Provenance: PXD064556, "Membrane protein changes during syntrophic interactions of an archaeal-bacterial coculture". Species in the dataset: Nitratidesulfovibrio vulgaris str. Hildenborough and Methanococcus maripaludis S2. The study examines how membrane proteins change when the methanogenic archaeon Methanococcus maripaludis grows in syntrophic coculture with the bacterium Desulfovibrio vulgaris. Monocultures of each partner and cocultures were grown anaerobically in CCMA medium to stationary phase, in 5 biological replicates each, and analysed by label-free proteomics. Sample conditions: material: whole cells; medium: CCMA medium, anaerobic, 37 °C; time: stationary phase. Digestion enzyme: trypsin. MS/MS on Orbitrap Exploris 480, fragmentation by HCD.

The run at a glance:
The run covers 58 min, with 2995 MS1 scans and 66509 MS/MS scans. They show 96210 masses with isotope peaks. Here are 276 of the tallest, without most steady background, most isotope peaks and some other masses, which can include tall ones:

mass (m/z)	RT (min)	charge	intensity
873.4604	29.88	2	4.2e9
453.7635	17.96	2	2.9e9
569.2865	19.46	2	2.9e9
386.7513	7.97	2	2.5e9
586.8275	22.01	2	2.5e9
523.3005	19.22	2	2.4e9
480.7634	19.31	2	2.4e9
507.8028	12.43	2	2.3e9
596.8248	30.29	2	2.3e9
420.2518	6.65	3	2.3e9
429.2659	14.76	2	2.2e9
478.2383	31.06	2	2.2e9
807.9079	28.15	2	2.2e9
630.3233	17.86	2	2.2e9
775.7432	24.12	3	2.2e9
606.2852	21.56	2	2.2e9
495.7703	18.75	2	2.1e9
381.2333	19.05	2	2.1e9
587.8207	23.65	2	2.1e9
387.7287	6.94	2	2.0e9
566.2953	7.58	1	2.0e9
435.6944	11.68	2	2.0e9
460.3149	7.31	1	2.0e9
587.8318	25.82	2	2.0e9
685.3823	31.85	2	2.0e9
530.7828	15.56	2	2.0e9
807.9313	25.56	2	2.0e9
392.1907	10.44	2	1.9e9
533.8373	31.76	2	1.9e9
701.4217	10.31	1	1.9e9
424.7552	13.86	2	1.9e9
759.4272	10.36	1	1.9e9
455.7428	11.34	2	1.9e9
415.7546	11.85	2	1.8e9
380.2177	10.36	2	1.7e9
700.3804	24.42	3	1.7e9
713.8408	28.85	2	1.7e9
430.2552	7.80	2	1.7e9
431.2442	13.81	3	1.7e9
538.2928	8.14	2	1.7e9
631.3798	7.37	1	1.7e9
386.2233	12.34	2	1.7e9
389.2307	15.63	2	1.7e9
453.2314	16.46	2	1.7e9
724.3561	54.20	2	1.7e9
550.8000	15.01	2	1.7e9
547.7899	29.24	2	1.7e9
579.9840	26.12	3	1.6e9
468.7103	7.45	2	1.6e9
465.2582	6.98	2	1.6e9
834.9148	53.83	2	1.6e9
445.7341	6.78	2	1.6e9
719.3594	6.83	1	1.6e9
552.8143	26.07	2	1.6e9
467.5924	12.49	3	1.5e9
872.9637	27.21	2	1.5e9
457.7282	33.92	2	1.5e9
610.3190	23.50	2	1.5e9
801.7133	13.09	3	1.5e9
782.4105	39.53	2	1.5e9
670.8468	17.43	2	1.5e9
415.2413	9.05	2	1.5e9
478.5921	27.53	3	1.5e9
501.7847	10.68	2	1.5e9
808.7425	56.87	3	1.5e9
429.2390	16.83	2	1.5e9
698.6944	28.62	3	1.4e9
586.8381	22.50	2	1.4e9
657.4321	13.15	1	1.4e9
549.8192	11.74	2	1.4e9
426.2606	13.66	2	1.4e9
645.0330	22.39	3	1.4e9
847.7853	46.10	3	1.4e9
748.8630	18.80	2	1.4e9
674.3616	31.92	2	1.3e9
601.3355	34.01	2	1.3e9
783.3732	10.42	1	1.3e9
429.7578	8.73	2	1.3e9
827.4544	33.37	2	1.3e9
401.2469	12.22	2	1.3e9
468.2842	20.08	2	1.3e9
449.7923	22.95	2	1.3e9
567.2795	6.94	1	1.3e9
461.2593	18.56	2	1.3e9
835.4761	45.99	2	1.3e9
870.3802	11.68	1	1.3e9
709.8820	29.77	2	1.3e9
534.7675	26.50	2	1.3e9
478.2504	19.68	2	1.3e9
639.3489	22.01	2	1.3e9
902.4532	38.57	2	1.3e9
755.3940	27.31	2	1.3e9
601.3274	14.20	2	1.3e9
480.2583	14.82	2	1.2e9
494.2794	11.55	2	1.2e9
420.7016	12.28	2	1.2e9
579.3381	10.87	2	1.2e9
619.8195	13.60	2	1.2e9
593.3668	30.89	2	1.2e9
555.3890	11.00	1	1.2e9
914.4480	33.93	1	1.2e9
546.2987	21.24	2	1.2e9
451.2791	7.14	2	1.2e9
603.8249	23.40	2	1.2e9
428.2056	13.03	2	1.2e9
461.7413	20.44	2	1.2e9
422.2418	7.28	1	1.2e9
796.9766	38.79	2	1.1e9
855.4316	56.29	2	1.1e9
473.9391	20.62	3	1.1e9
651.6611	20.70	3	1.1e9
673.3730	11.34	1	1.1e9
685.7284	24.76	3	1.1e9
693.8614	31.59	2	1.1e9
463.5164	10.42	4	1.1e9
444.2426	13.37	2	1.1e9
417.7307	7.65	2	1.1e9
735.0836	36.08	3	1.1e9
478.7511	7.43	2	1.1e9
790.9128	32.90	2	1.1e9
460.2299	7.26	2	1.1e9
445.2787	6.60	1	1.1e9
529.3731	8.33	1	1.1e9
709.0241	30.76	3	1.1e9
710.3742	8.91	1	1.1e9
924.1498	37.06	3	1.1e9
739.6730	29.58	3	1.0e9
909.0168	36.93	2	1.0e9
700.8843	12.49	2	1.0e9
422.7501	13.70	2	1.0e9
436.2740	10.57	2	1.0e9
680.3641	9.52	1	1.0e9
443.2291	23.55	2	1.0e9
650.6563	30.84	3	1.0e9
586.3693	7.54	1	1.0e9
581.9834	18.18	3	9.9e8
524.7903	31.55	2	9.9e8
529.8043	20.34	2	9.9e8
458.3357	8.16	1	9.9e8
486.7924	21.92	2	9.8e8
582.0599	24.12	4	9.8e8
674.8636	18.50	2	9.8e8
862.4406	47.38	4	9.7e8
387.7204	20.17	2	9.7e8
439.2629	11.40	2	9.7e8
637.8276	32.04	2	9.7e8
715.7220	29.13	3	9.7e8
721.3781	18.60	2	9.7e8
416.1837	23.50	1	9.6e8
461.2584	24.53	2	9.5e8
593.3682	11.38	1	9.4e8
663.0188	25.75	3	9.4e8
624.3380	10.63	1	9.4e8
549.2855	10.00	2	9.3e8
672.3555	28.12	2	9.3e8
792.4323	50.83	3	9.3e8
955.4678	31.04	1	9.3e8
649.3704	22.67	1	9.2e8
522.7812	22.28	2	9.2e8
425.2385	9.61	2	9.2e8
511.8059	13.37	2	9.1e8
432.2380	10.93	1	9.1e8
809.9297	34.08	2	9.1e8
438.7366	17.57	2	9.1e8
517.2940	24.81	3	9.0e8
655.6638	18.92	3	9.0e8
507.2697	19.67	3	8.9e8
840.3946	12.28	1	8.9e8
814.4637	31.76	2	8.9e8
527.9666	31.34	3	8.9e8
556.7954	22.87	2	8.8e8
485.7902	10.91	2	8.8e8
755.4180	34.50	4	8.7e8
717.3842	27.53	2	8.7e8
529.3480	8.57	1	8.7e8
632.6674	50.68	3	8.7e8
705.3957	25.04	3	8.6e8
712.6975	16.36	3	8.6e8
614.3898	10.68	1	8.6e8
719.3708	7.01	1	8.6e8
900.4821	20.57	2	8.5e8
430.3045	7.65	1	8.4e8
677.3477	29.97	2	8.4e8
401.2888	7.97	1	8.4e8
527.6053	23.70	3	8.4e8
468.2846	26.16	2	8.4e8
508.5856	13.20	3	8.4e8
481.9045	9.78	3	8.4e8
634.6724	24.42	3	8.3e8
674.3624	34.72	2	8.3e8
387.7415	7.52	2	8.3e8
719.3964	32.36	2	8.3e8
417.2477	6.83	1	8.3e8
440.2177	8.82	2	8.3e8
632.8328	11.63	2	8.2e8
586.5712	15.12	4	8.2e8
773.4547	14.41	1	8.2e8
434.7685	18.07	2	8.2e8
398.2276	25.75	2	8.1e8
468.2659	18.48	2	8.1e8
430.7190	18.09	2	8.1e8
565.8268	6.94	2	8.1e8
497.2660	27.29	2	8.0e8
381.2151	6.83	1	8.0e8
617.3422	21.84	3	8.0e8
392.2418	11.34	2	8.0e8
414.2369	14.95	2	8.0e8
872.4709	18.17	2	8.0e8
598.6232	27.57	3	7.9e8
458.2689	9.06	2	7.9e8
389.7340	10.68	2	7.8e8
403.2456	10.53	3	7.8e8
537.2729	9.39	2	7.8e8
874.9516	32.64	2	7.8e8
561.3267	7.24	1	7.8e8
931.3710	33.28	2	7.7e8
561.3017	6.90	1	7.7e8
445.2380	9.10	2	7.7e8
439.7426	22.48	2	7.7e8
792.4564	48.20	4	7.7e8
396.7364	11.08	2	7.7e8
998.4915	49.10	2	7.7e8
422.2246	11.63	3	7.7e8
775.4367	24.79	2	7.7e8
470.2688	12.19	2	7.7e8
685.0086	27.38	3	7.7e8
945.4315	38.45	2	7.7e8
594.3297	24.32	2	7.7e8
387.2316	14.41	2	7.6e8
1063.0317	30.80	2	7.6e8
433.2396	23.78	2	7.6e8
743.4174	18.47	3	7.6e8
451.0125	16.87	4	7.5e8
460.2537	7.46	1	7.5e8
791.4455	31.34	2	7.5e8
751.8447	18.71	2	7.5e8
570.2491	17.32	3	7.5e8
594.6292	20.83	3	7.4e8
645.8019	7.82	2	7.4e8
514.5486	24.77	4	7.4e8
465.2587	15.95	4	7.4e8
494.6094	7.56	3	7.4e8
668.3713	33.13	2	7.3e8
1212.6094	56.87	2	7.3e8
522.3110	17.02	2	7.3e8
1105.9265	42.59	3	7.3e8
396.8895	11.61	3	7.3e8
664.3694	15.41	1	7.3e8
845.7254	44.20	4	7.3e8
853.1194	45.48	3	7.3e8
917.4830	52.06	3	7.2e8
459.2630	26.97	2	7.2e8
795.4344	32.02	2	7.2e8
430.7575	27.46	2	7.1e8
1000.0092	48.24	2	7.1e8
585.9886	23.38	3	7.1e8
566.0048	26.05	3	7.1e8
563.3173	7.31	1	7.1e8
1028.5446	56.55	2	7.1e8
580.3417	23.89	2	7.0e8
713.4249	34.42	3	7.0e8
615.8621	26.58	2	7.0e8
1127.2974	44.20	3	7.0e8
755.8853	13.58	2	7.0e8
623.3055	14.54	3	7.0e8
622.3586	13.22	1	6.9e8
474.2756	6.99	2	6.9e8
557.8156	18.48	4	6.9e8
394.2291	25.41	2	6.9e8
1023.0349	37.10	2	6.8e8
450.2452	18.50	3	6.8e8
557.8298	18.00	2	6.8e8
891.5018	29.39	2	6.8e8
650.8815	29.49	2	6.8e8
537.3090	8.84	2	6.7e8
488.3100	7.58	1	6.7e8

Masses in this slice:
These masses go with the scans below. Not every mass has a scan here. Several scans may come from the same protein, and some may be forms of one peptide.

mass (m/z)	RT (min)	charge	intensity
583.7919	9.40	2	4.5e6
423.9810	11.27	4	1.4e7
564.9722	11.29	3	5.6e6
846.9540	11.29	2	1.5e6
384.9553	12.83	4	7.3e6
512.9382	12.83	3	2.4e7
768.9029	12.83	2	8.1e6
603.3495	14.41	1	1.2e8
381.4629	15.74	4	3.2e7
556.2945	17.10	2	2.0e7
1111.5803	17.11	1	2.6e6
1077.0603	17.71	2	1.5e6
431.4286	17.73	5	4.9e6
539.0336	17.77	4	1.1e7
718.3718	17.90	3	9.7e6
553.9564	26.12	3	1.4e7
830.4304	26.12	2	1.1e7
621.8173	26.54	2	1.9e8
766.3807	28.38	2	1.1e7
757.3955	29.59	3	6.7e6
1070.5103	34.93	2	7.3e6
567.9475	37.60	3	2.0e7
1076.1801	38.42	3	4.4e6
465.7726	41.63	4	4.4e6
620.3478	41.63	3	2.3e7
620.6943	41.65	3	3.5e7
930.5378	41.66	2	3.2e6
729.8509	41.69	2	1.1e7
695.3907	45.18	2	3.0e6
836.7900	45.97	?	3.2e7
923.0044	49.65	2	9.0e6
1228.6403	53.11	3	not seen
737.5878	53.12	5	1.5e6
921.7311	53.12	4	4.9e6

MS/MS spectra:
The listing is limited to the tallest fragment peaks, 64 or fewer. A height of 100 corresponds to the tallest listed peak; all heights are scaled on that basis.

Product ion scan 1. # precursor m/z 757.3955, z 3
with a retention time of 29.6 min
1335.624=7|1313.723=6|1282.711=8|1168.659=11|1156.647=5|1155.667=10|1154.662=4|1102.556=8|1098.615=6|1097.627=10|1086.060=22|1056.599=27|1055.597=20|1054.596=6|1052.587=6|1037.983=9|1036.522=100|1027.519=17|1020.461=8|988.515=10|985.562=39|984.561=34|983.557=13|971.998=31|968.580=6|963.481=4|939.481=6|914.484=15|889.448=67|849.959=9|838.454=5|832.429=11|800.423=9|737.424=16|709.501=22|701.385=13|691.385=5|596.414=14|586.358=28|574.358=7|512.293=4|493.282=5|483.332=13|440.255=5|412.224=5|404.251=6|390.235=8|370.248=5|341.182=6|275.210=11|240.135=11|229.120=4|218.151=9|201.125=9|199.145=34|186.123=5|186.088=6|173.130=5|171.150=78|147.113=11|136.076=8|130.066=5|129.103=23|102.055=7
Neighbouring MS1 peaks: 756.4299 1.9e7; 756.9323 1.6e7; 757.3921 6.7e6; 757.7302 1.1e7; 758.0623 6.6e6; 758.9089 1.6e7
Ranked matches: {"VVEDEVYRLDLSDYGIEKK": "99%"}
Source protein: Arginine--tRNA ligase (argS, Q6LYG5, Methanococcus maripaludis)
What each peak is:
147.113  y1 +K
275.210  y2 +K
404.251  y3 +E
574.358  y5 +GI
737.424  y6 +Y
939.481  y8 +SD
800.423  y13(2+)
849.959  y14(2+) +V
914.484  y15(2+) +E
971.998  y16(2+) +D
1036.522  y17(2+) +E
1086.060  y18(2+) +V
199.145  b2 +VV
129.103  y1-18
963.481  y16-17(2+)
1027.519  y17-18(2+)
171.150  a2
173.130  internal LS-28
201.125  internal LS
229.120  internal VE
102.055  imm E
136.076  imm Y
Probably co-isolated: KAAVILISDGEANVGMDPVTAAK, charge 3, m/z 757.41; its peaks: y2 218.151, b4 370.248, y4 390.235, b5 483.332, y6 586.358, b6 596.414, y7 701.385, b7 709.501, y8 832.429, y9 889.448, b10 968.580, y10 988.515, b11 1097.627, y11 1102.556, b12 1168.659, b13 1282.711

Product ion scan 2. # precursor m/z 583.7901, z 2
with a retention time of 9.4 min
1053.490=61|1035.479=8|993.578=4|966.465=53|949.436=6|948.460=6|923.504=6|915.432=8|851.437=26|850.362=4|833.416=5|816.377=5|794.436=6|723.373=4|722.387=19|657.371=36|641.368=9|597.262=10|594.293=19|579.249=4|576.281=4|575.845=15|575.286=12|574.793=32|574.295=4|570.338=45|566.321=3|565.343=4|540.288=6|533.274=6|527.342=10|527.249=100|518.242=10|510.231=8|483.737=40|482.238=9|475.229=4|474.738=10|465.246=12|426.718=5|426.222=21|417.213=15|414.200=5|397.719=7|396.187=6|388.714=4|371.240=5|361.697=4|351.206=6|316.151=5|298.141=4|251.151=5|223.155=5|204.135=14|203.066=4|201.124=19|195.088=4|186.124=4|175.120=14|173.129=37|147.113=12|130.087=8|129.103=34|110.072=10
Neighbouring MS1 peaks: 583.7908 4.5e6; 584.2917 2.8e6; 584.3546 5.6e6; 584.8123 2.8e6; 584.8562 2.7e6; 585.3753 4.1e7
Ranked matches: {"ISDEKENFGK": "99%"}
Source protein: Arginine--tRNA ligase (argS, Q6LYG5, Methanococcus maripaludis)
What each peak is:
147.113  y1 +K
204.135  y2 +G
351.206  y3 +F
465.246  y4 +N
594.293  y5 +E
722.387  y6 +K
361.697  y6(2+)
851.437  y7 +E
426.222  y7(2+)
966.465  y8 +D
483.737  y8(2+)
1053.490  y9 +S
527.249  y9(2+)
201.124  b2 +IS
316.151  b3 +D
816.377  b7
129.103  y1-18
130.087  y1-17
186.124  y2-18
576.281  y5-18
833.416  y7-18
417.213  y7-18(2+)
948.460  y8-18
949.436  y8-17
1035.479  y9-18
518.242  y9-18(2+)
298.141  b3-18
173.129  a2
574.793  prec-18(2+)
575.286  prec-17(2+)
203.066  internal SD
Probably co-isolated: TVDGHSPGLAGR, charge 2, m/z 583.80; its peaks: y1 175.120, b5 510.231, y6 570.338, b6 597.262, y7 657.371, y8 794.436

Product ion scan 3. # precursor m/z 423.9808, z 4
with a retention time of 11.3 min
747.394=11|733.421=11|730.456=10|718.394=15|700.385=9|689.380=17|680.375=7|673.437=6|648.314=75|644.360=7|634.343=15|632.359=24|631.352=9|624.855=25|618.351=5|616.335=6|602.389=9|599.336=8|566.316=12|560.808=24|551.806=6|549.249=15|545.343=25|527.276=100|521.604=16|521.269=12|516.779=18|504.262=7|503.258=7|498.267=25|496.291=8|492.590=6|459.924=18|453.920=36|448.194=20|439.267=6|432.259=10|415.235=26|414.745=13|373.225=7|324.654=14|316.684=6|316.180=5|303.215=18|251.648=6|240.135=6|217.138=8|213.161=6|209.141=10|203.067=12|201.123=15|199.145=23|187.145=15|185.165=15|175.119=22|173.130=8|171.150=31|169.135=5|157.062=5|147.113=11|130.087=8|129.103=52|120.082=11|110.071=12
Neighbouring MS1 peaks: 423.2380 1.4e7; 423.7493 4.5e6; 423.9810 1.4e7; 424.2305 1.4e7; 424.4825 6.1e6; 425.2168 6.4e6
Compared with scan 2, the neutral mass is about 526.33 Da heavier. The peaks in common include that scan's b2. Moved by the same mass, divided by the ion's charge: that scan's y1 to 673.437 (y5 here), y2 to 730.456 (y6 here), y6(2+) to 624.855 (y10(2+) here), y7(2+) to 689.380 (y11(2+) here).
Ranked matches: {"ISDEKENFGKLEKR": "99%"}
Source protein: Arginine--tRNA ligase (argS, Q6LYG5, Methanococcus maripaludis)
What each peak is:
175.119  y1 +R
303.215  y2 +K
432.259  y3 +E
545.343  y4 +L
673.437  y5 +K
730.456  y6 +G
439.267  y7(2+) +F
496.291  y8(2+) +N
560.808  y9(2+) +E
624.855  y10(2+) +K
689.380  y11(2+) +E
459.924  y11(3+)
498.267  y12(3+) +D
527.276  y13(3+) +S
201.123  b2 +IS
415.235  y3-17
551.806  y9-18(2+)
616.335  y10-17(2+)
680.375  y11-18(2+)
173.130  a2
120.082  imm F

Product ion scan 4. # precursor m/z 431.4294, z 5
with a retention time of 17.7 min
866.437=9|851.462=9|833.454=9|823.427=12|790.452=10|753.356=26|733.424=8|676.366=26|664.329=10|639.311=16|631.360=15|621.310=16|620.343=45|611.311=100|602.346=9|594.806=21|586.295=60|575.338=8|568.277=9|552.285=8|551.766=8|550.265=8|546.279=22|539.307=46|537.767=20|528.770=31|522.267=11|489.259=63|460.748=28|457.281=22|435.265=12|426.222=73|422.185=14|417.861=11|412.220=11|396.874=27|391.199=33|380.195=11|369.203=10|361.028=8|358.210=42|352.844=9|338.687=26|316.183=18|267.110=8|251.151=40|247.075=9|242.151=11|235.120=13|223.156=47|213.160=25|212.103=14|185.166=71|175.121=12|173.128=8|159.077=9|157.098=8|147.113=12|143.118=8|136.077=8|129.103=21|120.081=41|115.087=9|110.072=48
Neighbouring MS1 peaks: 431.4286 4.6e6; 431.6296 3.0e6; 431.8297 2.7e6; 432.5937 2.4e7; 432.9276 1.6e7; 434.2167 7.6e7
Ranked matches: {"VILEHTSANPNGPFHIGHGR": "99%"}
Source protein: Arginine--tRNA ligase (argS, Q6LYG5, Methanococcus maripaludis)
What each peak is:
175.121  y1 +R
369.203  y3 +HG
426.222  y4 +G
539.307  y5 +I
676.366  y6 +H
338.687  y6(2+)
823.427  y7 +F
412.220  y7(2+)
460.748  y8(2+) +P
489.259  y9(2+) +G
546.279  y10(2+) +N
594.806  y11(2+) +P
396.874  y11(3+)
213.160  b2 +VI
851.462  b8
537.767  y10-17(2+)
586.295  y11-17(2+)
833.454  b8-18
185.166  a2
159.077  internal SA
212.103  internal NP
223.156  internal HI-28
251.151  internal HI
267.110  internal EH
380.195  internal LEH
110.072  imm H
120.081  imm F
Probably co-isolated: AGLYVPGGK, charge 2, m/z 431.25; its peaks: y1 147.113, b3 242.151, y4 358.210, y5 457.281, y6 620.343, y7 733.424, y8 790.452

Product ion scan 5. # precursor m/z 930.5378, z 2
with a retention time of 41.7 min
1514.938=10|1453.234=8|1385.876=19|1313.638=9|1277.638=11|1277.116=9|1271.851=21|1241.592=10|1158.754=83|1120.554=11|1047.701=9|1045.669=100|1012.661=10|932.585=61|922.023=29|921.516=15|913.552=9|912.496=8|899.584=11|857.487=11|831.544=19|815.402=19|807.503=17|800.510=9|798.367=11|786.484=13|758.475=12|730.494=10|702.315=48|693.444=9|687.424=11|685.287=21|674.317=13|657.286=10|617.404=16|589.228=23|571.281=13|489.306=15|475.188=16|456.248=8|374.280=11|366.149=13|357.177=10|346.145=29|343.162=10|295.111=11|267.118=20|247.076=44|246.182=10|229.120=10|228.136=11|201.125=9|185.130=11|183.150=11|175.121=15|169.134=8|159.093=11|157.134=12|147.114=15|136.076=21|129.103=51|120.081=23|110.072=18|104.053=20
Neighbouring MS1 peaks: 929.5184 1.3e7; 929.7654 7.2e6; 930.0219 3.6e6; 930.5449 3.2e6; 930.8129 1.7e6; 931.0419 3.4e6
Ranked matches: {"MDVENLIITTLKDKVK": "99%"}
Source protein: Arginine--tRNA ligase (argS, Q6LYG5, Methanococcus maripaludis)
What each peak is:
147.114  y1 +K
246.182  y2 +V
374.280  y3 +K
489.306  y4 +D
617.404  y5 +K
730.494  y6 +L
831.544  y7 +T
932.585  y8 +T
1045.669  y9 +I
1158.754  y10 +I
1271.851  y11 +L
1385.876  y12 +N
693.444  y12(2+)
1514.938  y13 +E
807.503  y14(2+) +V
247.076  b2 +MD
346.145  b3 +V
475.188  b4 +E
589.228  b5 +N
702.315  b6 +L
815.402  b7 +I
857.487  b15(2+)
129.103  y1-18
685.287  b6-17
798.367  b7-17
922.023  prec-17(2+)
201.125  internal VE-28
228.136  internal NL
229.120  internal VE
343.162  internal VEN
357.177  internal ENL
456.248  internal VENL
104.053  imm M

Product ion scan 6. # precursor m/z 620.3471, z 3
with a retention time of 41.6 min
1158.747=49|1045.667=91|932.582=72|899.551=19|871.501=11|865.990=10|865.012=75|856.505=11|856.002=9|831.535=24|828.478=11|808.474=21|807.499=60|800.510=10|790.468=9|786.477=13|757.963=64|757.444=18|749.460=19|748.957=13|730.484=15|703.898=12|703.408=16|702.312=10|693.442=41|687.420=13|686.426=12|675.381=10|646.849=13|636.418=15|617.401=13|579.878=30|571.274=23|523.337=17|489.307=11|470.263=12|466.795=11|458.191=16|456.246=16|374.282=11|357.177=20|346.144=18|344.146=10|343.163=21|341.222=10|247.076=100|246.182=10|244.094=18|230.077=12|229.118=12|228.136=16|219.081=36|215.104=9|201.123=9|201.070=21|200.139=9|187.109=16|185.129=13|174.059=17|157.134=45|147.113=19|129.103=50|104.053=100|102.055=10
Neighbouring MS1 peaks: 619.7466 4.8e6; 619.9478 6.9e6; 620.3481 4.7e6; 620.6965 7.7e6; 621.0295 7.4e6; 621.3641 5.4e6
Ranked matches: not identified

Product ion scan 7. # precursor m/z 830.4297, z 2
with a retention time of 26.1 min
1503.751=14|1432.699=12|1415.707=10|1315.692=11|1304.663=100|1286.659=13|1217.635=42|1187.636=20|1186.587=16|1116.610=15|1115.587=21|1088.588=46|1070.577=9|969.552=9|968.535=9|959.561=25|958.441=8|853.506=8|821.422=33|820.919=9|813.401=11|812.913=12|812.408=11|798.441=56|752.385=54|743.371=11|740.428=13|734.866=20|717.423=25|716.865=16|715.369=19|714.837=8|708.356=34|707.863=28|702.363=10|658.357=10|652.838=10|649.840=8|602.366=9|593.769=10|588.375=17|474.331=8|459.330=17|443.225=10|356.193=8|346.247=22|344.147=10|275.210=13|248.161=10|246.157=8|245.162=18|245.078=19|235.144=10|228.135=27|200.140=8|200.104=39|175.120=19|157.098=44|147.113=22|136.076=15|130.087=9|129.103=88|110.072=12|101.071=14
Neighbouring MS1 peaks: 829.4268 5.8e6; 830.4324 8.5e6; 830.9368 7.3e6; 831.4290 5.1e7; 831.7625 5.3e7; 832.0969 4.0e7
Ranked matches: {"GVAQSEEEIEEIAKK": "99%"}
Source protein: Arginine--tRNA ligase (argS, Q6LYG5, Methanococcus maripaludis)
What each peak is:
147.113  y1 +K
275.210  y2 +K
346.247  y3 +A
459.330  y4 +I
588.375  y5 +E
717.423  y6 +E
1088.588  y9 +EEI
1217.635  y10 +E
1304.663  y11 +S
652.838  y11(2+)
716.865  y12(2+) +Q
1503.751  y13 +A
752.385  y13(2+)
157.098  b2 +GV
228.135  b3 +A
356.193  b4 +Q
443.225  b5 +S
130.087  y1-17
1070.577  y9-18
1286.659  y11-18
1415.707  y12-17
707.863  y12-18(2+)
708.356  y12-17(2+)
743.371  y13-18(2+)
129.103  a2
200.140  a3
821.422  prec-18(2+)
200.104  internal AQ
101.071  imm Q

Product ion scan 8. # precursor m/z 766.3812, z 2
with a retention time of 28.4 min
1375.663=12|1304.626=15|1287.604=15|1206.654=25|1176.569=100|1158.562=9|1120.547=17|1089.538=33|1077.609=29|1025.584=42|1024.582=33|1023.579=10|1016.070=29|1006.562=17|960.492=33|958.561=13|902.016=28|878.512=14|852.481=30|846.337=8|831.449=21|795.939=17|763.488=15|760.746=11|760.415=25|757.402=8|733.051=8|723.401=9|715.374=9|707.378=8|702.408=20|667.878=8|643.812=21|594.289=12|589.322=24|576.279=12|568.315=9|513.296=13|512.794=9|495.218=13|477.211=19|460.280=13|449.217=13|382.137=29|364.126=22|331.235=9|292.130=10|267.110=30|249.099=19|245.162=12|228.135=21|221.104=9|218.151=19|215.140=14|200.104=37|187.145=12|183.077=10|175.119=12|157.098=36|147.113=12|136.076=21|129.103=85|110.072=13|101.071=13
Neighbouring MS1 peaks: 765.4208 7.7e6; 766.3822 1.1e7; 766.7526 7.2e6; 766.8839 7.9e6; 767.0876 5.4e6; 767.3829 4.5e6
Compared with scan 7, the neutral mass is about 128.10 Da lighter. Shared peaks include scan 7's b2, b3 and y1. Shifted by that mass: that scan's y3 to 218.151 (y2 here), y4 to 331.235 (y3 here), y5 to 460.280 (y4 here), y6 to 589.322 (y5 here), y9 to 960.492 (y8 here).
Ranked matches: {"GVAQSEEEIEEIAK": "99%"}
Source protein: Arginine--tRNA ligase (argS, Q6LYG5, Methanococcus maripaludis)
What each peak is:
147.113  y1 +K
218.151  y2 +A
331.235  y3 +I
460.280  y4 +E
589.322  y5 +E
702.408  y6 +I
831.449  y7 +E
960.492  y8 +E
1089.538  y9 +E
1176.569  y10 +S
1304.626  y11 +Q
1375.663  y12 +A
157.098  b2 +GV
228.135  b3 +A
1158.562  y10-18
1287.604  y11-17
643.812  y11-18(2+)
129.103  a2
101.071  imm Q

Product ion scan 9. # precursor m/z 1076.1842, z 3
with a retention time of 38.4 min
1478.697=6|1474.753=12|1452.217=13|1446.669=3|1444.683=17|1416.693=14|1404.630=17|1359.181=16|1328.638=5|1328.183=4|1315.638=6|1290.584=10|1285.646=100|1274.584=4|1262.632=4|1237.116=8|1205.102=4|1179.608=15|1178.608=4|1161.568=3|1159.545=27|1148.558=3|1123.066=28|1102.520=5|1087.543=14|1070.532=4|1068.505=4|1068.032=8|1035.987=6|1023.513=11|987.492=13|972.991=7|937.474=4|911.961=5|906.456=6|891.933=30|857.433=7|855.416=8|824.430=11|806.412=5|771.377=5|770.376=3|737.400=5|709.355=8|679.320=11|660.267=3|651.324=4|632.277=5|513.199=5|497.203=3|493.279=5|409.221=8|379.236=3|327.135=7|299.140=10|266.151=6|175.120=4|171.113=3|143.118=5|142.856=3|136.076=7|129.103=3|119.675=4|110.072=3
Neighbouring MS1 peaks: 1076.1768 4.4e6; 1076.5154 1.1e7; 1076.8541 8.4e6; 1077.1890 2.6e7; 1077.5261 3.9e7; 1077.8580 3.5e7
Ranked matches: {"GLTGNEMDIRLDEPPAINMGDYSTNISFR": "99%"}
Source protein: Arginine--tRNA ligase (argS, Q6LYG5, Methanococcus maripaludis)
What each peak is:
175.120  y1 +R
409.221  y3 +SF
737.400  y6 +TNI
824.430  y7 +S
987.492  y8 +Y
1102.520  y9 +D
1159.545  y10 +G
1290.584  y11 +M
1404.630  y12 +N
891.933  y16(2+)
1148.558  y20(2+)
1205.102  y21(2+) +I
171.113  b2 +GL
1315.638  b12
1444.683  b13 +E
771.377  b14(2+) +P
855.416  b16(2+) +PA
911.961  b17(2+) +I
806.412  y7-18
143.118  a2
1416.693  a13
266.151  internal PPA
379.236  internal PPAI
493.279  internal PPAIN
136.076  imm Y

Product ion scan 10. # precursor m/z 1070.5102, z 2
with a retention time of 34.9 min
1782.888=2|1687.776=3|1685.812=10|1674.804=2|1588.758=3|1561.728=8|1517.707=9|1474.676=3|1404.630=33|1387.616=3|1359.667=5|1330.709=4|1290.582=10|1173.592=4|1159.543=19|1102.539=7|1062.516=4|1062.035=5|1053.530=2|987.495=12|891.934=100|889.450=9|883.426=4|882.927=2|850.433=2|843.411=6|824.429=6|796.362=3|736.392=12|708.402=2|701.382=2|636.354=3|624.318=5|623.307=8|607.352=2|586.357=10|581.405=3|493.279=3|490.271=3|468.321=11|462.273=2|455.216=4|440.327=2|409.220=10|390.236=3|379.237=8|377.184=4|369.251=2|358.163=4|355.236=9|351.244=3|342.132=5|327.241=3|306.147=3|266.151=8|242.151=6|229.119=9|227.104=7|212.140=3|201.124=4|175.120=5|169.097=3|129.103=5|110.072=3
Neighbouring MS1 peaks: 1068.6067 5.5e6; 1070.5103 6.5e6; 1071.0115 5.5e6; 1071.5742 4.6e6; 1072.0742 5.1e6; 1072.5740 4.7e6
Against scan 9, this peptide measures about 1086.52 Da lighter. Recurring here: scan 9's y1, y3, y7, y8, y10, y11, y12 and y16(2+). Shifted by that mass: scan 9's b12 to 229.119 (b2 here), b13 to 358.163 (b3 here).
Ranked matches: {"LDEPPAINMGDYSTNISFR": "99%"}
Source protein: Arginine--tRNA ligase (argS, Q6LYG5, Methanococcus maripaludis)
What each peak is:
175.120  y1 +R
409.220  y3 +SF
636.354  y5 +NI
824.429  y7 +ST
987.495  y8 +Y
1159.543  y10 +GD
1290.582  y11 +M
1404.630  y12 +N
1517.707  y13 +I
1588.758  y14 +A
1685.812  y15 +P
843.411  y15(2+)
891.934  y16(2+) +P
229.119  b2 +LD
358.163  b3 +E
455.216  b4 +P
623.307  b6 +PA
736.392  b7 +I
850.433  b8 +N
1387.616  y12-17
882.927  y16-18(2+)
883.426  y16-17(2+)
201.124  a2
169.097  internal PA
227.104  internal EP
266.151  internal PPA
342.132  internal DEP
379.237  internal PPAI
493.279  internal PPAIN
624.318  internal PPAINM

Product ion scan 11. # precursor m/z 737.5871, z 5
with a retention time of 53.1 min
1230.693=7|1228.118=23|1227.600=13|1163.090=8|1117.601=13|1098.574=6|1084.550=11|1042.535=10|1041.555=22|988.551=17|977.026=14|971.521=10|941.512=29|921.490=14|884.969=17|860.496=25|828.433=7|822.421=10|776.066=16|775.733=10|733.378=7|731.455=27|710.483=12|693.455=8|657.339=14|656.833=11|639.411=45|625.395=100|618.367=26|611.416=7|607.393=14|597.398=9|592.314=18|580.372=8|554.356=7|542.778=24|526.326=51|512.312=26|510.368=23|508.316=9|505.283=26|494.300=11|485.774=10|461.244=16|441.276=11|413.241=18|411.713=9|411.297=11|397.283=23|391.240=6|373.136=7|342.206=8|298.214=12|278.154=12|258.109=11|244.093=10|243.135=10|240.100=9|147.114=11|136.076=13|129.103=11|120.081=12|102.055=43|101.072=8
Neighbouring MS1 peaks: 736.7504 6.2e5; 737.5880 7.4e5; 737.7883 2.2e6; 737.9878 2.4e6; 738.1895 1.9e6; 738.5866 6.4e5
Ranked matches: {"KADHAIGEVYVETNKLLAENEELEQEILNLMK": "99%"}
Source protein: Arginine--tRNA ligase (argS, Q6LYG5, Methanococcus maripaludis)
What each peak is:
147.114  y1 +K
278.154  y2 +M
391.240  y3 +L
505.283  y4 +N
618.367  y5 +L
731.455  y6 +I
860.496  y7 +E
988.551  y8 +Q
1117.601  y9 +E
1230.693  y10 +L
822.421  b8
411.713  b8(2+)
921.490  b9 +V
461.244  b9(2+)
1084.550  b10 +Y
542.778  b10(2+)
592.314  b11(2+) +V
656.833  b12(2+) +E
828.433  b15(2+) +TNK
884.969  b16(2+) +L
941.512  b17(2+) +L
977.026  b18(2+) +A
1041.555  b19(2+) +E
1098.574  b20(2+) +N
1163.090  b21(2+) +E
775.733  b21(3+)
1227.600  b22(2+) +E
129.103  y1-18
971.521  y8-17
485.774  y8-18(2+)
240.100  internal EQ-18
243.135  internal EL
244.093  internal EN
258.109  internal EQ
298.214  internal LLA
373.136  internal ENE
101.072  imm Q
102.055  imm E
136.076  imm Y
657.339  b12(2+) 13C
776.066  b21(3+) 13C

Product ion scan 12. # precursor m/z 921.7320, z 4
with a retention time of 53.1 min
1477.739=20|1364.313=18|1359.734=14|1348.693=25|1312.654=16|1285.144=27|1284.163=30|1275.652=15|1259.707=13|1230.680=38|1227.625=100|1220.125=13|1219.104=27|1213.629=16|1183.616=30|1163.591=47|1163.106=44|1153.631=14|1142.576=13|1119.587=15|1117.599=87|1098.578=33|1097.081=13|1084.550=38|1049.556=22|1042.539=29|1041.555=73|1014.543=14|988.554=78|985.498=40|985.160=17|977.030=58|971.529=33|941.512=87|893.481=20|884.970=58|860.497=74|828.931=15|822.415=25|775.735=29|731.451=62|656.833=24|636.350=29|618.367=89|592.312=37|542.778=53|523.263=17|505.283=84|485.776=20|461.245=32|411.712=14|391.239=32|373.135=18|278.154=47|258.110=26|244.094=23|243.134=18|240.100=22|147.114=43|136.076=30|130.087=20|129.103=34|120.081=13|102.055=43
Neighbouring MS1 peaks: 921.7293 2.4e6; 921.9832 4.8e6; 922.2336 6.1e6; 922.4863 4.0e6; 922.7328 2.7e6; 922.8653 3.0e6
The same neutral mass as scan 11, at another charge and at about the same time. The peaks in common include that scan's y3, y4, y5, y6, y7, y8, y9 and y10.
Ranked matches: {"KADHAIGEVYVETNKLLAENEELEQEILNLMK": "99%"}
Source protein: Arginine--tRNA ligase (argS, Q6LYG5, Methanococcus maripaludis)
What each peak is:
147.114  y1 +K
278.154  y2 +M
391.239  y3 +L
505.283  y4 +N
618.367  y5 +L
731.451  y6 +I
860.497  y7 +E
988.554  y8 +Q
1117.599  y9 +E
1230.680  y10 +L
1359.734  y11 +E
523.263  b5
636.350  b6 +I
822.415  b8 +GE
411.712  b8(2+)
461.245  b9(2+) +V
1084.550  b10 +Y
542.778  b10(2+)
1183.616  b11 +V
592.312  b11(2+)
1312.654  b12 +E
656.833  b12(2+)
884.970  b16(2+)
941.512  b17(2+) +L
977.030  b18(2+) +A
1041.555  b19(2+) +E
1098.578  b20(2+) +N
1163.106  b21(2+) +E
775.735  b21(3+)
1227.625  b22(2+) +E
1284.163  b23(2+) +L
1348.693  b24(2+) +E
985.160  b26(3+) +QE
129.103  y1-18
130.087  y1-17
971.529  y8-17
485.776  y8-18(2+)
1219.104  b22-17(2+)
1275.652  b23-17(2+)
240.100  internal EQ-18
243.134  internal EL
244.094  internal EN
258.110  internal EQ
373.135  internal ENE
102.055  imm E
136.076  imm Y
985.498  b26(3+) 13C

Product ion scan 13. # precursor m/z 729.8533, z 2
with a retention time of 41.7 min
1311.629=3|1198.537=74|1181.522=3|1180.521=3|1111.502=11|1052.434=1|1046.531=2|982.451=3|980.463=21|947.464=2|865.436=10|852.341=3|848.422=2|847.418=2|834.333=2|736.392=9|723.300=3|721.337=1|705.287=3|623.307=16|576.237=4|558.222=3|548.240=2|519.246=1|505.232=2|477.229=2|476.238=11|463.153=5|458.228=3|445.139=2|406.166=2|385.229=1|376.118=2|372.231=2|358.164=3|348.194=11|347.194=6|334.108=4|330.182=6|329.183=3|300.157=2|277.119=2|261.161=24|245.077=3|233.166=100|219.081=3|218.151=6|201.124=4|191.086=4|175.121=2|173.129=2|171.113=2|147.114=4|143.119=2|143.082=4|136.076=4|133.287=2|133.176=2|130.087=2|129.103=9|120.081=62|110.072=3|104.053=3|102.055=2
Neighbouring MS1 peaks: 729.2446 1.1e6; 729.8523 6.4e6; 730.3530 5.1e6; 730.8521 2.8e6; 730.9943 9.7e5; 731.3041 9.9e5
Ranked matches: {"FISMDELFEEAK": "99%"}
Source protein: Arginine--tRNA ligase (argS, Q6LYG5, Methanococcus maripaludis)
What each peak is:
147.114  y1 +K
218.151  y2 +A
347.194  y3 +E
476.238  y4 +E
623.307  y5 +F
736.392  y6 +L
865.436  y7 +E
980.463  y8 +D
1111.502  y9 +M
1198.537  y10 +S
1311.629  y11 +I
261.161  b2 +FI
348.194  b3 +S
723.300  b6 +MDE
129.103  y1-18
130.087  y1-17
201.124  y2-17
329.183  y3-18
458.228  y4-18
847.418  y7-18
1180.521  y10-18
330.182  b3-18
233.166  a2
721.337  prec-17(2+)
191.086  internal SM-28
219.081  internal SM
245.077  internal DE
277.119  internal FE
334.108  internal SMD
358.164  internal DEL
376.118  internal MDE
406.166  internal FEE
463.153  internal SMDE
505.232  internal DELF
519.246  internal ELFE
102.055  imm E
104.053  imm M
120.081  imm F
848.422  y7-18 13C
1181.522  y10-18 13C

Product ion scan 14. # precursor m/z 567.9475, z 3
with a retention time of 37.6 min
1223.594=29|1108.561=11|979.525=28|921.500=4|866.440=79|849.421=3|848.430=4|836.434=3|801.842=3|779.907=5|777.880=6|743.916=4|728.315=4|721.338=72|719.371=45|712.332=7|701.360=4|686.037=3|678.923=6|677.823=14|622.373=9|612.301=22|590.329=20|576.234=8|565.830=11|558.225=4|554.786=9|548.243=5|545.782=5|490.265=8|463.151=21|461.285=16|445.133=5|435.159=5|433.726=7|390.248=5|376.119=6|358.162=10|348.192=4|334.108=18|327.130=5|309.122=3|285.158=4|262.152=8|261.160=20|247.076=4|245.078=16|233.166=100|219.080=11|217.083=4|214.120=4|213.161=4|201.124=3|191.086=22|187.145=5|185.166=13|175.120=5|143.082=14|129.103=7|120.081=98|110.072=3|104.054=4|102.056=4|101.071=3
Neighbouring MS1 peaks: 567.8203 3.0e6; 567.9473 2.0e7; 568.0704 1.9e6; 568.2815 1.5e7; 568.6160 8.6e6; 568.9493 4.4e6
Relative to scan 13, this peptide measures about 243.13 Da heavier. Recurring here: scan 13's b2 and b3. Moved by the same mass: scan 13's y1 to 390.248 (y3 here), y2 to 461.285 (y4 here), y3 to 590.329 (y5 here), y4 to 719.371 (y6 here), y5 to 866.440 (y7 here).
Ranked matches: {"FISMDELFEEAKSR": "99%"}
Source protein: Arginine--tRNA ligase (argS, Q6LYG5, Methanococcus maripaludis)
What each peak is:
175.120  y1 +R
262.152  y2 +S
390.248  y3 +K
461.285  y4 +A
590.329  y5 +E
719.371  y6 +E
866.440  y7 +F
433.726  y7(2+)
979.525  y8 +L
490.265  y8(2+)
1108.561  y9 +E
554.786  y9(2+)
1223.594  y10 +D
612.301  y10(2+)
677.823  y11(2+) +M
721.338  y12(2+) +S
777.880  y13(2+) +I
261.160  b2 +FI
348.192  b3 +S
701.360  y6-18
848.430  y7-18
849.421  y7-17
545.782  y9-18(2+)
712.332  b12-17(2+)
233.166  a2
191.086  internal SM-28
201.124  internal IS
217.083  internal DE-28
219.080  internal SM
245.078  internal DE
247.076  internal MD
334.108  internal SMD
358.162  internal DEL
376.119  internal MDE
463.151  internal SMDE
102.056  imm E
104.054  imm M
120.081  imm F

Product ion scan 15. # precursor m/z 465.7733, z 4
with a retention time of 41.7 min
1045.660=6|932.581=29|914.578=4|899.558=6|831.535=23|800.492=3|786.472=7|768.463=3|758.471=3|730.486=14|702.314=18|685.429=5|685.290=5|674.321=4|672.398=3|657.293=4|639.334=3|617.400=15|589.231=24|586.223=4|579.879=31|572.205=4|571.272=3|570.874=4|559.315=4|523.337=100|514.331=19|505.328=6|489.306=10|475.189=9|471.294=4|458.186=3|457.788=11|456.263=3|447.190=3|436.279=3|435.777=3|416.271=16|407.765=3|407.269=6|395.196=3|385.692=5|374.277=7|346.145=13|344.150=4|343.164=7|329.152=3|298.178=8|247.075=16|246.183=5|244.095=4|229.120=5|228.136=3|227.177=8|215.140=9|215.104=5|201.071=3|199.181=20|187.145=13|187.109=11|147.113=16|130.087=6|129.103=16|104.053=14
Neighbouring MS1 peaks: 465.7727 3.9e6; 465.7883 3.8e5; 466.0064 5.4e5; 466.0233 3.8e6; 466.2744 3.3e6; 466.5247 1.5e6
The same neutral mass as scan 5, in a different charge state and at about the same time. Recurring here: that scan's y2, y3, y4, y5, y6, y7, y8 and y9.
Ranked matches: {"MDVENLIITTLKDKVK": "99%"}
Source protein: Arginine--tRNA ligase (argS, Q6LYG5, Methanococcus maripaludis)
What each peak is:
147.113  y1 +K
246.183  y2 +V
374.277  y3 +K
489.306  y4 +D
617.400  y5 +K
730.486  y6 +L
831.535  y7 +T
416.271  y7(2+)
932.581  y8 +T
1045.660  y9 +I
523.337  y9(2+)
579.879  y10(2+) +I
247.075  b2 +MD
346.145  b3 +V
475.189  b4 +E
589.231  b5 +N
702.314  b6 +L
129.103  y1-18
130.087  y1-17
471.294  y4-18
407.269  y7-18(2+)
914.578  y8-18
457.788  y8-18(2+)
514.331  y9-18(2+)
570.874  y10-18(2+)
572.205  b5-17
685.290  b6-17
447.190  a4
674.321  a6
187.109  internal DV-28
187.145  internal IT-28
199.181  internal LI-28
215.104  internal DV
215.140  internal IT
227.177  internal LI
228.136  internal NL
229.120  internal VE
244.095  internal EN
343.164  internal VEN
104.053  imm M

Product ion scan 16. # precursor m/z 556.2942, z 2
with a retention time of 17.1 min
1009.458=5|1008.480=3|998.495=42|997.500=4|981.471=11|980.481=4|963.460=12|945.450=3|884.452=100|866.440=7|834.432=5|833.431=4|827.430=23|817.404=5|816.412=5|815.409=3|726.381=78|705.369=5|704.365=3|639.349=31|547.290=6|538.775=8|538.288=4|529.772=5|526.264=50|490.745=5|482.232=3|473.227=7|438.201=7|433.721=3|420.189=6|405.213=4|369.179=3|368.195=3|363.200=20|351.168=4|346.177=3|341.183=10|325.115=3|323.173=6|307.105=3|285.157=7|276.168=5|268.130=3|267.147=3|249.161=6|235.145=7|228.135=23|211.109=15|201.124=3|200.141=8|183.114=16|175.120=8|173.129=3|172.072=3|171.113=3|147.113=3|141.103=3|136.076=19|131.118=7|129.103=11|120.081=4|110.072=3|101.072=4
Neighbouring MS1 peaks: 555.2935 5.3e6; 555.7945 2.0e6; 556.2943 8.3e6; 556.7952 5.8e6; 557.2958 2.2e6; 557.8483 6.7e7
Ranked matches: {"LNGTSLYSTR": "99%"}
Source protein: Arginine--tRNA ligase (argS, Q6LYG5, Methanococcus maripaludis)
What each peak is:
175.120  y1 +R
276.168  y2 +T
363.200  y3 +S
526.264  y4 +Y
639.349  y5 +L
726.381  y6 +S
827.430  y7 +T
884.452  y8 +G
998.495  y9 +N
228.135  b2 +LN
285.157  b3 +G
346.177  y3-17
405.213  y7-18(2+)
866.440  y8-18
433.721  y8-18(2+)
980.481  y9-18
981.471  y9-17
490.745  y9-18(2+)
211.109  b2-17
267.147  b3-18
268.130  b3-17
368.195  b4-18
369.179  b4-17
200.141  a2
547.290  prec-18(2+)
172.072  internal NG
173.129  internal SL-28
183.114  internal SL-18
201.124  internal SL
136.076  imm Y

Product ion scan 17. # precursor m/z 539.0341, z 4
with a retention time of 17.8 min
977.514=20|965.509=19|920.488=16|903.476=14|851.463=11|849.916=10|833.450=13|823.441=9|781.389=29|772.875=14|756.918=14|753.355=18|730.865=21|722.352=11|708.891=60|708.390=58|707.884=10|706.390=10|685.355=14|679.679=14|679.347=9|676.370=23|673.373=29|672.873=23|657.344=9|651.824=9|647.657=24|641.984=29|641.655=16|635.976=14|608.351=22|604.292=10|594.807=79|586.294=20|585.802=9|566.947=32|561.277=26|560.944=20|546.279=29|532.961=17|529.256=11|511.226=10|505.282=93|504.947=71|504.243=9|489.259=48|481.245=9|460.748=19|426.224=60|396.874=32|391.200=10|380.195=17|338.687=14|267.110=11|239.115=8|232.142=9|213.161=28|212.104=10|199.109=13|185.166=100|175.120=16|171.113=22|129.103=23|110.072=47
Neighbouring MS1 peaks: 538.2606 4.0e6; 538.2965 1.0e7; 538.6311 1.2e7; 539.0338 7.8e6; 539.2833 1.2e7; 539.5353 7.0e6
Same neutral mass as scan 4, at another charge and at about the same time. Shared peaks include that scan's y6, y6(2+), y7, y8(2+), y9(2+), y10(2+), y11(2+) and y11(3+).
Ranked matches: {"VILEHTSANPNGPFHIGHGR": "99%"}
Source protein: Arginine--tRNA ligase (argS, Q6LYG5, Methanococcus maripaludis)
What each peak is:
175.120  y1 +R
232.142  y2 +G
426.224  y4 +GH
676.370  y6 +HI
338.687  y6(2+)
823.441  y7 +F
920.488  y8 +P
460.748  y8(2+)
977.514  y9 +G
489.259  y9(2+)
546.279  y10(2+) +N
594.807  y11(2+) +P
396.874  y11(3+)
651.824  y12(2+) +N
730.865  y14(2+) +SA
781.389  y15(2+) +T
849.916  y16(2+) +H
566.947  y16(3+)
647.657  y18(3+) +LE
685.355  y19(3+) +I
213.161  b2 +VI
851.463  b8
965.509  b9 +N
586.294  y11-17(2+)
722.352  y14-17(2+)
772.875  y15-17(2+)
833.450  b8-18
185.166  a2
171.113  internal IG
212.104  internal NP
239.115  internal HT
267.110  internal EH
380.195  internal LEH
481.245  internal LEHT
110.072  imm H

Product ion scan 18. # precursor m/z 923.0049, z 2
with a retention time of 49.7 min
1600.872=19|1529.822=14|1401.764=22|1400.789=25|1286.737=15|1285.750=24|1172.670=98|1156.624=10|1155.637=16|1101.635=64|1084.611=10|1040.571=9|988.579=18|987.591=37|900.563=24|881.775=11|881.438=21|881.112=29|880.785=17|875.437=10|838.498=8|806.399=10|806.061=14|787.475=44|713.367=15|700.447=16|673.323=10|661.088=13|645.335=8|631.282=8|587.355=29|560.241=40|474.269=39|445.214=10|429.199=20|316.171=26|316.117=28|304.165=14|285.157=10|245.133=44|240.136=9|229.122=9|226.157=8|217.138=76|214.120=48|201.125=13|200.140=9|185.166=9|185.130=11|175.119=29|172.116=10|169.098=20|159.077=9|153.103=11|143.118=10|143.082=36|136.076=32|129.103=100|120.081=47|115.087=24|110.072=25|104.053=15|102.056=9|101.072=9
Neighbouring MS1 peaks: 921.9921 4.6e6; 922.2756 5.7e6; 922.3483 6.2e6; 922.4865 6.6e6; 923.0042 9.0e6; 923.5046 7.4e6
Ranked matches: {"MIAEDIANSLSILGIER": "90%"}
Source protein: Arginine--tRNA ligase (argS, Q6LYG5, Methanococcus maripaludis)
What each peak is:
175.119  y1 +R
304.165  y2 +E
474.269  y4 +GI
587.355  y5 +L
700.447  y6 +I
787.475  y7 +S
900.563  y8 +L
987.591  y9 +S
1101.635  y10 +N
1172.670  y11 +A
1285.750  y12 +I
1400.789  y13 +D
1529.822  y14 +E
1600.872  y15 +A
245.133  b2 +MI
316.171  b3 +A
445.214  b4 +E
560.241  b5 +D
673.323  b6 +I
1084.611  y10-17
1155.637  y11-17
217.138  a2
645.335  a6
185.130  internal IA
201.125  internal SL
316.117  internal AED
429.199  internal IAED
102.056  imm E
104.053  imm M

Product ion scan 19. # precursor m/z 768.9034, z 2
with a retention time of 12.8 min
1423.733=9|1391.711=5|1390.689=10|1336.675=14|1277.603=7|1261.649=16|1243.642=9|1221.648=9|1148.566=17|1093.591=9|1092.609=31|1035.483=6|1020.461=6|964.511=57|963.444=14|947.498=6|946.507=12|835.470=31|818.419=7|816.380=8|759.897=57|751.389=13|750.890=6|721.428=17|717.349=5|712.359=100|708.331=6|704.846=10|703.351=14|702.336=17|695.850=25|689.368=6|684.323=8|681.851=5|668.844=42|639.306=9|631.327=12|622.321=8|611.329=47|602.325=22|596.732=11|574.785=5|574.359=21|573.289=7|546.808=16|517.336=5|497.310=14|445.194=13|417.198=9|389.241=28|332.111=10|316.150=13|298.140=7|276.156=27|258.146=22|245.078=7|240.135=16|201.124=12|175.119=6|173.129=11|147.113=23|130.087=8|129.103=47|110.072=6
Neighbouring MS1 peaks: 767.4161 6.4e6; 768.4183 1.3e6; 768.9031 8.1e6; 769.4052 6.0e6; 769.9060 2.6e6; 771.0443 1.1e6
Compared with scan 3, the neutral mass is about 156.10 Da lighter. Recurring here: scan 3's b2. Moved by the same mass: that scan's y2 to 147.113 (y1 here), y3 to 276.156 (y2 here), y4 to 389.241 (y3 here), y5 to 517.336 (y4 here), y6 to 574.359 (y5 here).
Ranked matches: {"ISDEKENFGKLEK": "99%"}
Source protein: Arginine--tRNA ligase (argS, Q6LYG5, Methanococcus maripaludis)
What each peak is:
147.113  y1 +K
276.156  y2 +E
389.241  y3 +L
517.336  y4 +K
574.359  y5 +G
721.428  y6 +F
835.470  y7 +N
964.511  y8 +E
1092.609  y9 +K
546.808  y9(2+)
1221.648  y10 +E
611.329  y10(2+)
1336.675  y11 +D
668.844  y11(2+)
712.359  y12(2+) +S
201.124  b2 +IS
316.150  b3 +D
445.194  b4 +E
573.289  b5 +K
702.336  b6 +E
816.380  b7 +N
963.444  b8 +F
1020.461  b9 +G
1148.566  b10 +K
574.785  b10(2+)
1261.649  b11 +L
631.327  b11(2+)
1390.689  b12 +E
695.850  b12(2+)
129.103  y1-18
130.087  y1-17
258.146  y2-18
946.507  y8-18
602.325  y10-18(2+)
703.351  y12-18(2+)
298.140  b3-18
684.323  b6-18
1243.642  b11-18
622.321  b11-18(2+)
173.129  a2
417.198  a4
759.897  prec-18(2+)
245.078  internal DE
332.111  internal SDE

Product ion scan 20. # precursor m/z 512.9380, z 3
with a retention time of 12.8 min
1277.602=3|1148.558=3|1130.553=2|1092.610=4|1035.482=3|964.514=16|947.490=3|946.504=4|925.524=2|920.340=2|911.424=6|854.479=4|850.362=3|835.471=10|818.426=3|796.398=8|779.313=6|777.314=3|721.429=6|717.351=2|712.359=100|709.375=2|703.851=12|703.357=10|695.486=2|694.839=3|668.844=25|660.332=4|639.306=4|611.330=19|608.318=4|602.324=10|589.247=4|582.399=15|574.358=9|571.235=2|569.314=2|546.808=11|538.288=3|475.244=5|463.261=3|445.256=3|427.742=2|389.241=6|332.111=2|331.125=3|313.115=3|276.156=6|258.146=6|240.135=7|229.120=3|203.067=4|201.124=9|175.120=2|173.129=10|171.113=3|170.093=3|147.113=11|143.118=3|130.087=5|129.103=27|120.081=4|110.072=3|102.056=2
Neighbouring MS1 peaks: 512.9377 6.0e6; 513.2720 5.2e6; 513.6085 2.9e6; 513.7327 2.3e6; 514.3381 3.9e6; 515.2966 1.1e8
The same neutral mass as scan 19, at another charge and at about the same time. Recurring here: scan 19's y6, y7, y8, y9, y9(2+), y10(2+), y11(2+) and y12(2+).
Ranked matches: {"ISDEKENFGKLEK": "99%"}
Source protein: Arginine--tRNA ligase (argS, Q6LYG5, Methanococcus maripaludis)
What each peak is:
147.113  y1 +K
276.156  y2 +E
389.241  y3 +L
574.358  y5 +GK
721.429  y6 +F
835.471  y7 +N
964.514  y8 +E
1092.610  y9 +K
546.808  y9(2+)
611.330  y10(2+) +E
668.844  y11(2+) +D
712.359  y12(2+) +S
475.244  y12(3+)
201.124  b2 +IS
1148.558  b10
129.103  y1-18
130.087  y1-17
258.146  y2-18
946.504  y8-18
947.490  y8-17
602.324  y10-18(2+)
660.332  y11-17(2+)
703.357  y12-18(2+)
703.851  y12-17(2+)
1130.553  b10-18
173.129  a2
203.067  internal SD
332.111  internal SDE
102.056  imm E
120.081  imm F
Probably co-isolated: IDSTYGNVR, charge 2, m/z 512.76; its peaks: y1 175.120, b2 229.120, y4 445.256, y5 608.318, y7 796.398, y8 911.424

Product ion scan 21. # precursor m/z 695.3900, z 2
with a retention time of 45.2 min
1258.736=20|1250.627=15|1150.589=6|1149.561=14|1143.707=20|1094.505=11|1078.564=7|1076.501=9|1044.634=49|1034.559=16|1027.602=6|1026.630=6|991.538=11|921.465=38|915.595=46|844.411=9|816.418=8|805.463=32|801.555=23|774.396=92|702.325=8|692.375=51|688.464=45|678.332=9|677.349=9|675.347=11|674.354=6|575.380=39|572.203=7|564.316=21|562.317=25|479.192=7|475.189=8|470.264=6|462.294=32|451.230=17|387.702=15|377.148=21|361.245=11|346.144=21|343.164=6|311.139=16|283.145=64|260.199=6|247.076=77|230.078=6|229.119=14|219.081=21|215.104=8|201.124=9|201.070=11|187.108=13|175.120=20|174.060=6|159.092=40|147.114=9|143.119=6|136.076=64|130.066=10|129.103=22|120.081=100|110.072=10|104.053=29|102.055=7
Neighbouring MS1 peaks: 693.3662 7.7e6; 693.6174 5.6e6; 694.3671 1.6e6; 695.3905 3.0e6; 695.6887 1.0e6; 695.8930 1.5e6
Relative to scan 5, the neutral mass is about 470.30 Da lighter. Recurring here: that scan's b2, b3, b4, b6 and y1. Shifted by that mass: that scan's y6 to 260.199 (y2 here), y7 to 361.245 (y3 here), y8 to 462.294 (y4 here), y9 to 575.380 (y5 here), y10 to 688.464 (y6 here).
Ranked matches: {"MDVENLIITTLK": "99%"}
Source protein: Arginine--tRNA ligase (argS, Q6LYG5, Methanococcus maripaludis)
What each peak is:
147.114  y1 +K
260.199  y2 +L
361.245  y3 +T
462.294  y4 +T
575.380  y5 +I
688.464  y6 +I
801.555  y7 +L
915.595  y8 +N
1044.634  y9 +E
1143.707  y10 +V
1258.736  y11 +D
247.076  b2 +MD
346.144  b3 +V
475.189  b4 +E
702.325  b6 +NL
129.103  y1-18
1026.630  y9-18
1027.602  y9-17
572.203  b5-17
219.081  a2
343.164  internal VEN
470.264  internal ENLI
102.055  imm E
104.053  imm M
Probably co-isolated: VDDGKITDYSWLQIFER, charge 3, m/z 695.69; its peaks: y1 175.120, b2 215.104, y3 451.230, y4 564.316, y5 692.375, y6 805.463, b8 844.411, y7 991.538, b10 1094.505

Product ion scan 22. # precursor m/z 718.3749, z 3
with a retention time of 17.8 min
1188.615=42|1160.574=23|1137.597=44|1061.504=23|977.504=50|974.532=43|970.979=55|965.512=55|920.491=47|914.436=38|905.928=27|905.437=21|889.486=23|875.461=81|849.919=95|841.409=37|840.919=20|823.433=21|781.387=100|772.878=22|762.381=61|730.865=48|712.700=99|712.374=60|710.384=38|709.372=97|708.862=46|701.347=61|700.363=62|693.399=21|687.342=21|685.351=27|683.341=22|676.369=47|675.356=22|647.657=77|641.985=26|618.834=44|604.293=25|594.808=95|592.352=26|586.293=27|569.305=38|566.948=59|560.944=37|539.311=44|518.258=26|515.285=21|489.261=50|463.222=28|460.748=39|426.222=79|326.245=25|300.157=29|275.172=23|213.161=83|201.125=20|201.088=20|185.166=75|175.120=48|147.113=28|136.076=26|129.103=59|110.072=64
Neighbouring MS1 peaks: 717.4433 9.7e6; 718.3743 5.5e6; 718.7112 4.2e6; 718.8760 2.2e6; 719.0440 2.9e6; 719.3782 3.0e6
Same neutral mass as scan 17, in a different charge state and at about the same time. The peaks in common include that scan's y9, y9(2+), y11(2+), y14(2+), y15(2+), y16(2+), y18(3+) and y19(3+).
Ranked matches: {"VILEHTSANPNGPFHIGHGR": "99%"}
Source protein: Arginine--tRNA ligase (argS, Q6LYG5, Methanococcus maripaludis)
What each peak is:
175.120  y1 +R
426.222  y4 +GHG
539.311  y5 +I
676.369  y6 +H
823.433  y7 +F
920.491  y8 +P
460.748  y8(2+)
977.504  y9 +G
489.261  y9(2+)
1188.615  y11 +PN
594.808  y11(2+)
687.342  y13(2+) +AN
730.865  y14(2+) +S
781.387  y15(2+) +T
849.919  y16(2+) +H
914.436  y17(2+) +E
970.979  y18(2+) +L
647.657  y18(3+)
685.351  y19(3+) +I
213.161  b2 +VI
326.245  b3 +L
592.352  b5 +EH
693.399  b6 +T
965.512  b9 +SAN
586.293  y11-17(2+)
772.878  y15-17(2+)
840.919  y16-18(2+)
841.409  y16-17(2+)
905.437  y17-18(2+)
905.928  y17-17(2+)
185.166  a2
712.374  prec-18(3+)
712.700  prec-17(3+)
110.072  imm H
Probably co-isolated: AEVYVLSKEEGGR, charge 2, m/z 718.88; its peaks: b2 201.088, b3 300.157, b4 463.222, y7 762.381, y8 875.461, y9 974.532, y10 1137.597

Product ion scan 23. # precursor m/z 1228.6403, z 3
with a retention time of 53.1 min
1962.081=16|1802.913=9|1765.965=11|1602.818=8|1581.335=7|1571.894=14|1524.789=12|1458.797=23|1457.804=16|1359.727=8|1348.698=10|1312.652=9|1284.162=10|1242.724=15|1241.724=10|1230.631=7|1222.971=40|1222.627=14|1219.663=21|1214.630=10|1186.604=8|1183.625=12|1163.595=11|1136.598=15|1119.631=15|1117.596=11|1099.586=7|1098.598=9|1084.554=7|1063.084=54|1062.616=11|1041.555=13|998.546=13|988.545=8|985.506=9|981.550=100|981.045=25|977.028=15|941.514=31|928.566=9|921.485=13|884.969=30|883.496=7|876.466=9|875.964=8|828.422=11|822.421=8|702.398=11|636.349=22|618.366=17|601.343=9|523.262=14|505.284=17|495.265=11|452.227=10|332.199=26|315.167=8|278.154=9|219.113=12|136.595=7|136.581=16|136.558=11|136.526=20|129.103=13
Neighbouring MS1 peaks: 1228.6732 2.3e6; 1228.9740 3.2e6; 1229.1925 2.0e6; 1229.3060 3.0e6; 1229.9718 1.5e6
The same neutral mass as scan 11, at another charge and at about the same time. Recurring here: that scan's b17(2+), b18(2+), b19(2+), y2, y4, y5, y8 and y9.
Ranked matches: {"KADHAIGEVYVETNKLLAENEELEQEILNLMK": "99%"}
Source protein: Arginine--tRNA ligase (argS, Q6LYG5, Methanococcus maripaludis)
What each peak is:
278.154  y2 +MK
505.284  y4 +NL
618.366  y5 +L
988.545  y8 +QEI
1117.596  y9 +E
1359.727  y11 +EL
1602.818  y13 +NE
1802.913  y15 +AE
1524.789  y26(2+)
1581.335  y27(2+) +I
315.167  b3 +KAD
452.227  b4 +H
523.262  b5 +A
636.349  b6 +I
822.421  b8 +GE
921.485  b9 +V
1084.554  b10 +Y
1183.625  b11 +V
1312.652  b12 +E
828.422  b15(2+) +TNK
884.969  b16(2+) +L
941.514  b17(2+) +L
977.028  b18(2+) +A
1041.555  b19(2+) +E
1284.162  b23(2+)
1348.698  b24(2+) +E
129.103  y1-18
601.343  y5-17
1099.586  y9-18
875.964  b16-18(2+)
876.466  b16-17(2+)
1222.627  prec-18(3+)
1222.971  prec-17(3+)
Probably co-isolated: FAIYPVGHITDALELLTGLQAGR, charge 2, m/z 1228.18; its peaks: b2 219.113, b3 332.199, b4 495.265, y7 702.398, y9 928.566, b9 998.546, b11 1214.630, y12 1241.724, y14 1457.804

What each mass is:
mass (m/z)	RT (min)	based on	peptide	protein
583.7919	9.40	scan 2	ISDEKENFGK	argS
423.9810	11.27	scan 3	ISDEKENFGKLEKR	argS
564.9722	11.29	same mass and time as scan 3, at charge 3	ISDEKENFGKLEKR	argS
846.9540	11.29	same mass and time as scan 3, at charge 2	ISDEKENFGKLEKR	argS
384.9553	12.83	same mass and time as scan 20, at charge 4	ISDEKENFGKLEK	argS
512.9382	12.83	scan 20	ISDEKENFGKLEK	argS
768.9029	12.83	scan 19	ISDEKENFGKLEK	argS
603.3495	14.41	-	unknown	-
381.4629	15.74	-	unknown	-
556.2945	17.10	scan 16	LNGTSLYSTR	argS
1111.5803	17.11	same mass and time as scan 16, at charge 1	LNGTSLYSTR	argS
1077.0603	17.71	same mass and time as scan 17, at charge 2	VILEHTSANPNGPFHIGHGR	argS
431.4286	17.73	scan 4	VILEHTSANPNGPFHIGHGR	argS
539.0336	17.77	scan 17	VILEHTSANPNGPFHIGHGR	argS
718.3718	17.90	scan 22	VILEHTSANPNGPFHIGHGR	argS
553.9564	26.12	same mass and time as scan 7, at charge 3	GVAQSEEEIEEIAKK	argS
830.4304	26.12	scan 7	GVAQSEEEIEEIAKK	argS
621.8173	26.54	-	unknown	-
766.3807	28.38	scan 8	GVAQSEEEIEEIAK	argS
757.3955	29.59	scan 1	VVEDEVYRLDLSDYGIEKK	argS
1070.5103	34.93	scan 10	LDEPPAINMGDYSTNISFR	argS
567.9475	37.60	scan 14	FISMDELFEEAKSR	argS
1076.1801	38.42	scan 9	GLTGNEMDIRLDEPPAINMGDYSTNISFR	argS
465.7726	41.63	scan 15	MDVENLIITTLKDKVK	argS
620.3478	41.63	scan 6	unknown	-
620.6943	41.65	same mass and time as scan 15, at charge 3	MDVENLIITTLKDKVK	argS
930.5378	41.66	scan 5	MDVENLIITTLKDKVK	argS
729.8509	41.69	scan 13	FISMDELFEEAK	argS
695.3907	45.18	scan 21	MDVENLIITTLK	argS
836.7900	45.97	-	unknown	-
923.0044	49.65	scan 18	MIAEDIANSLSILGIER	argS
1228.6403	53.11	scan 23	KADHAIGEVYVETNKLLAENEELEQEILNLMK	argS
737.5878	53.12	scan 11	KADHAIGEVYVETNKLLAENEELEQEILNLMK	argS
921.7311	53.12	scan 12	KADHAIGEVYVETNKLLAENEELEQEILNLMK	argS

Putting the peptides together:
- Scans 1, 2, 3, 4, 5, 7, 8, 9, 10, 11, 12, 13, 14, 15, 16, 17, 18, 19, 20, 21, 22 and 23: 16 peptides of Arginine--tRNA ligase (argS, Q6LYG5, Methanococcus maripaludis). These scans cover residues 1-45, 56-72, 97-110, 114-133, 182-213, 281-299, 305-314, 378-391 and 400-414 of its 566 residues.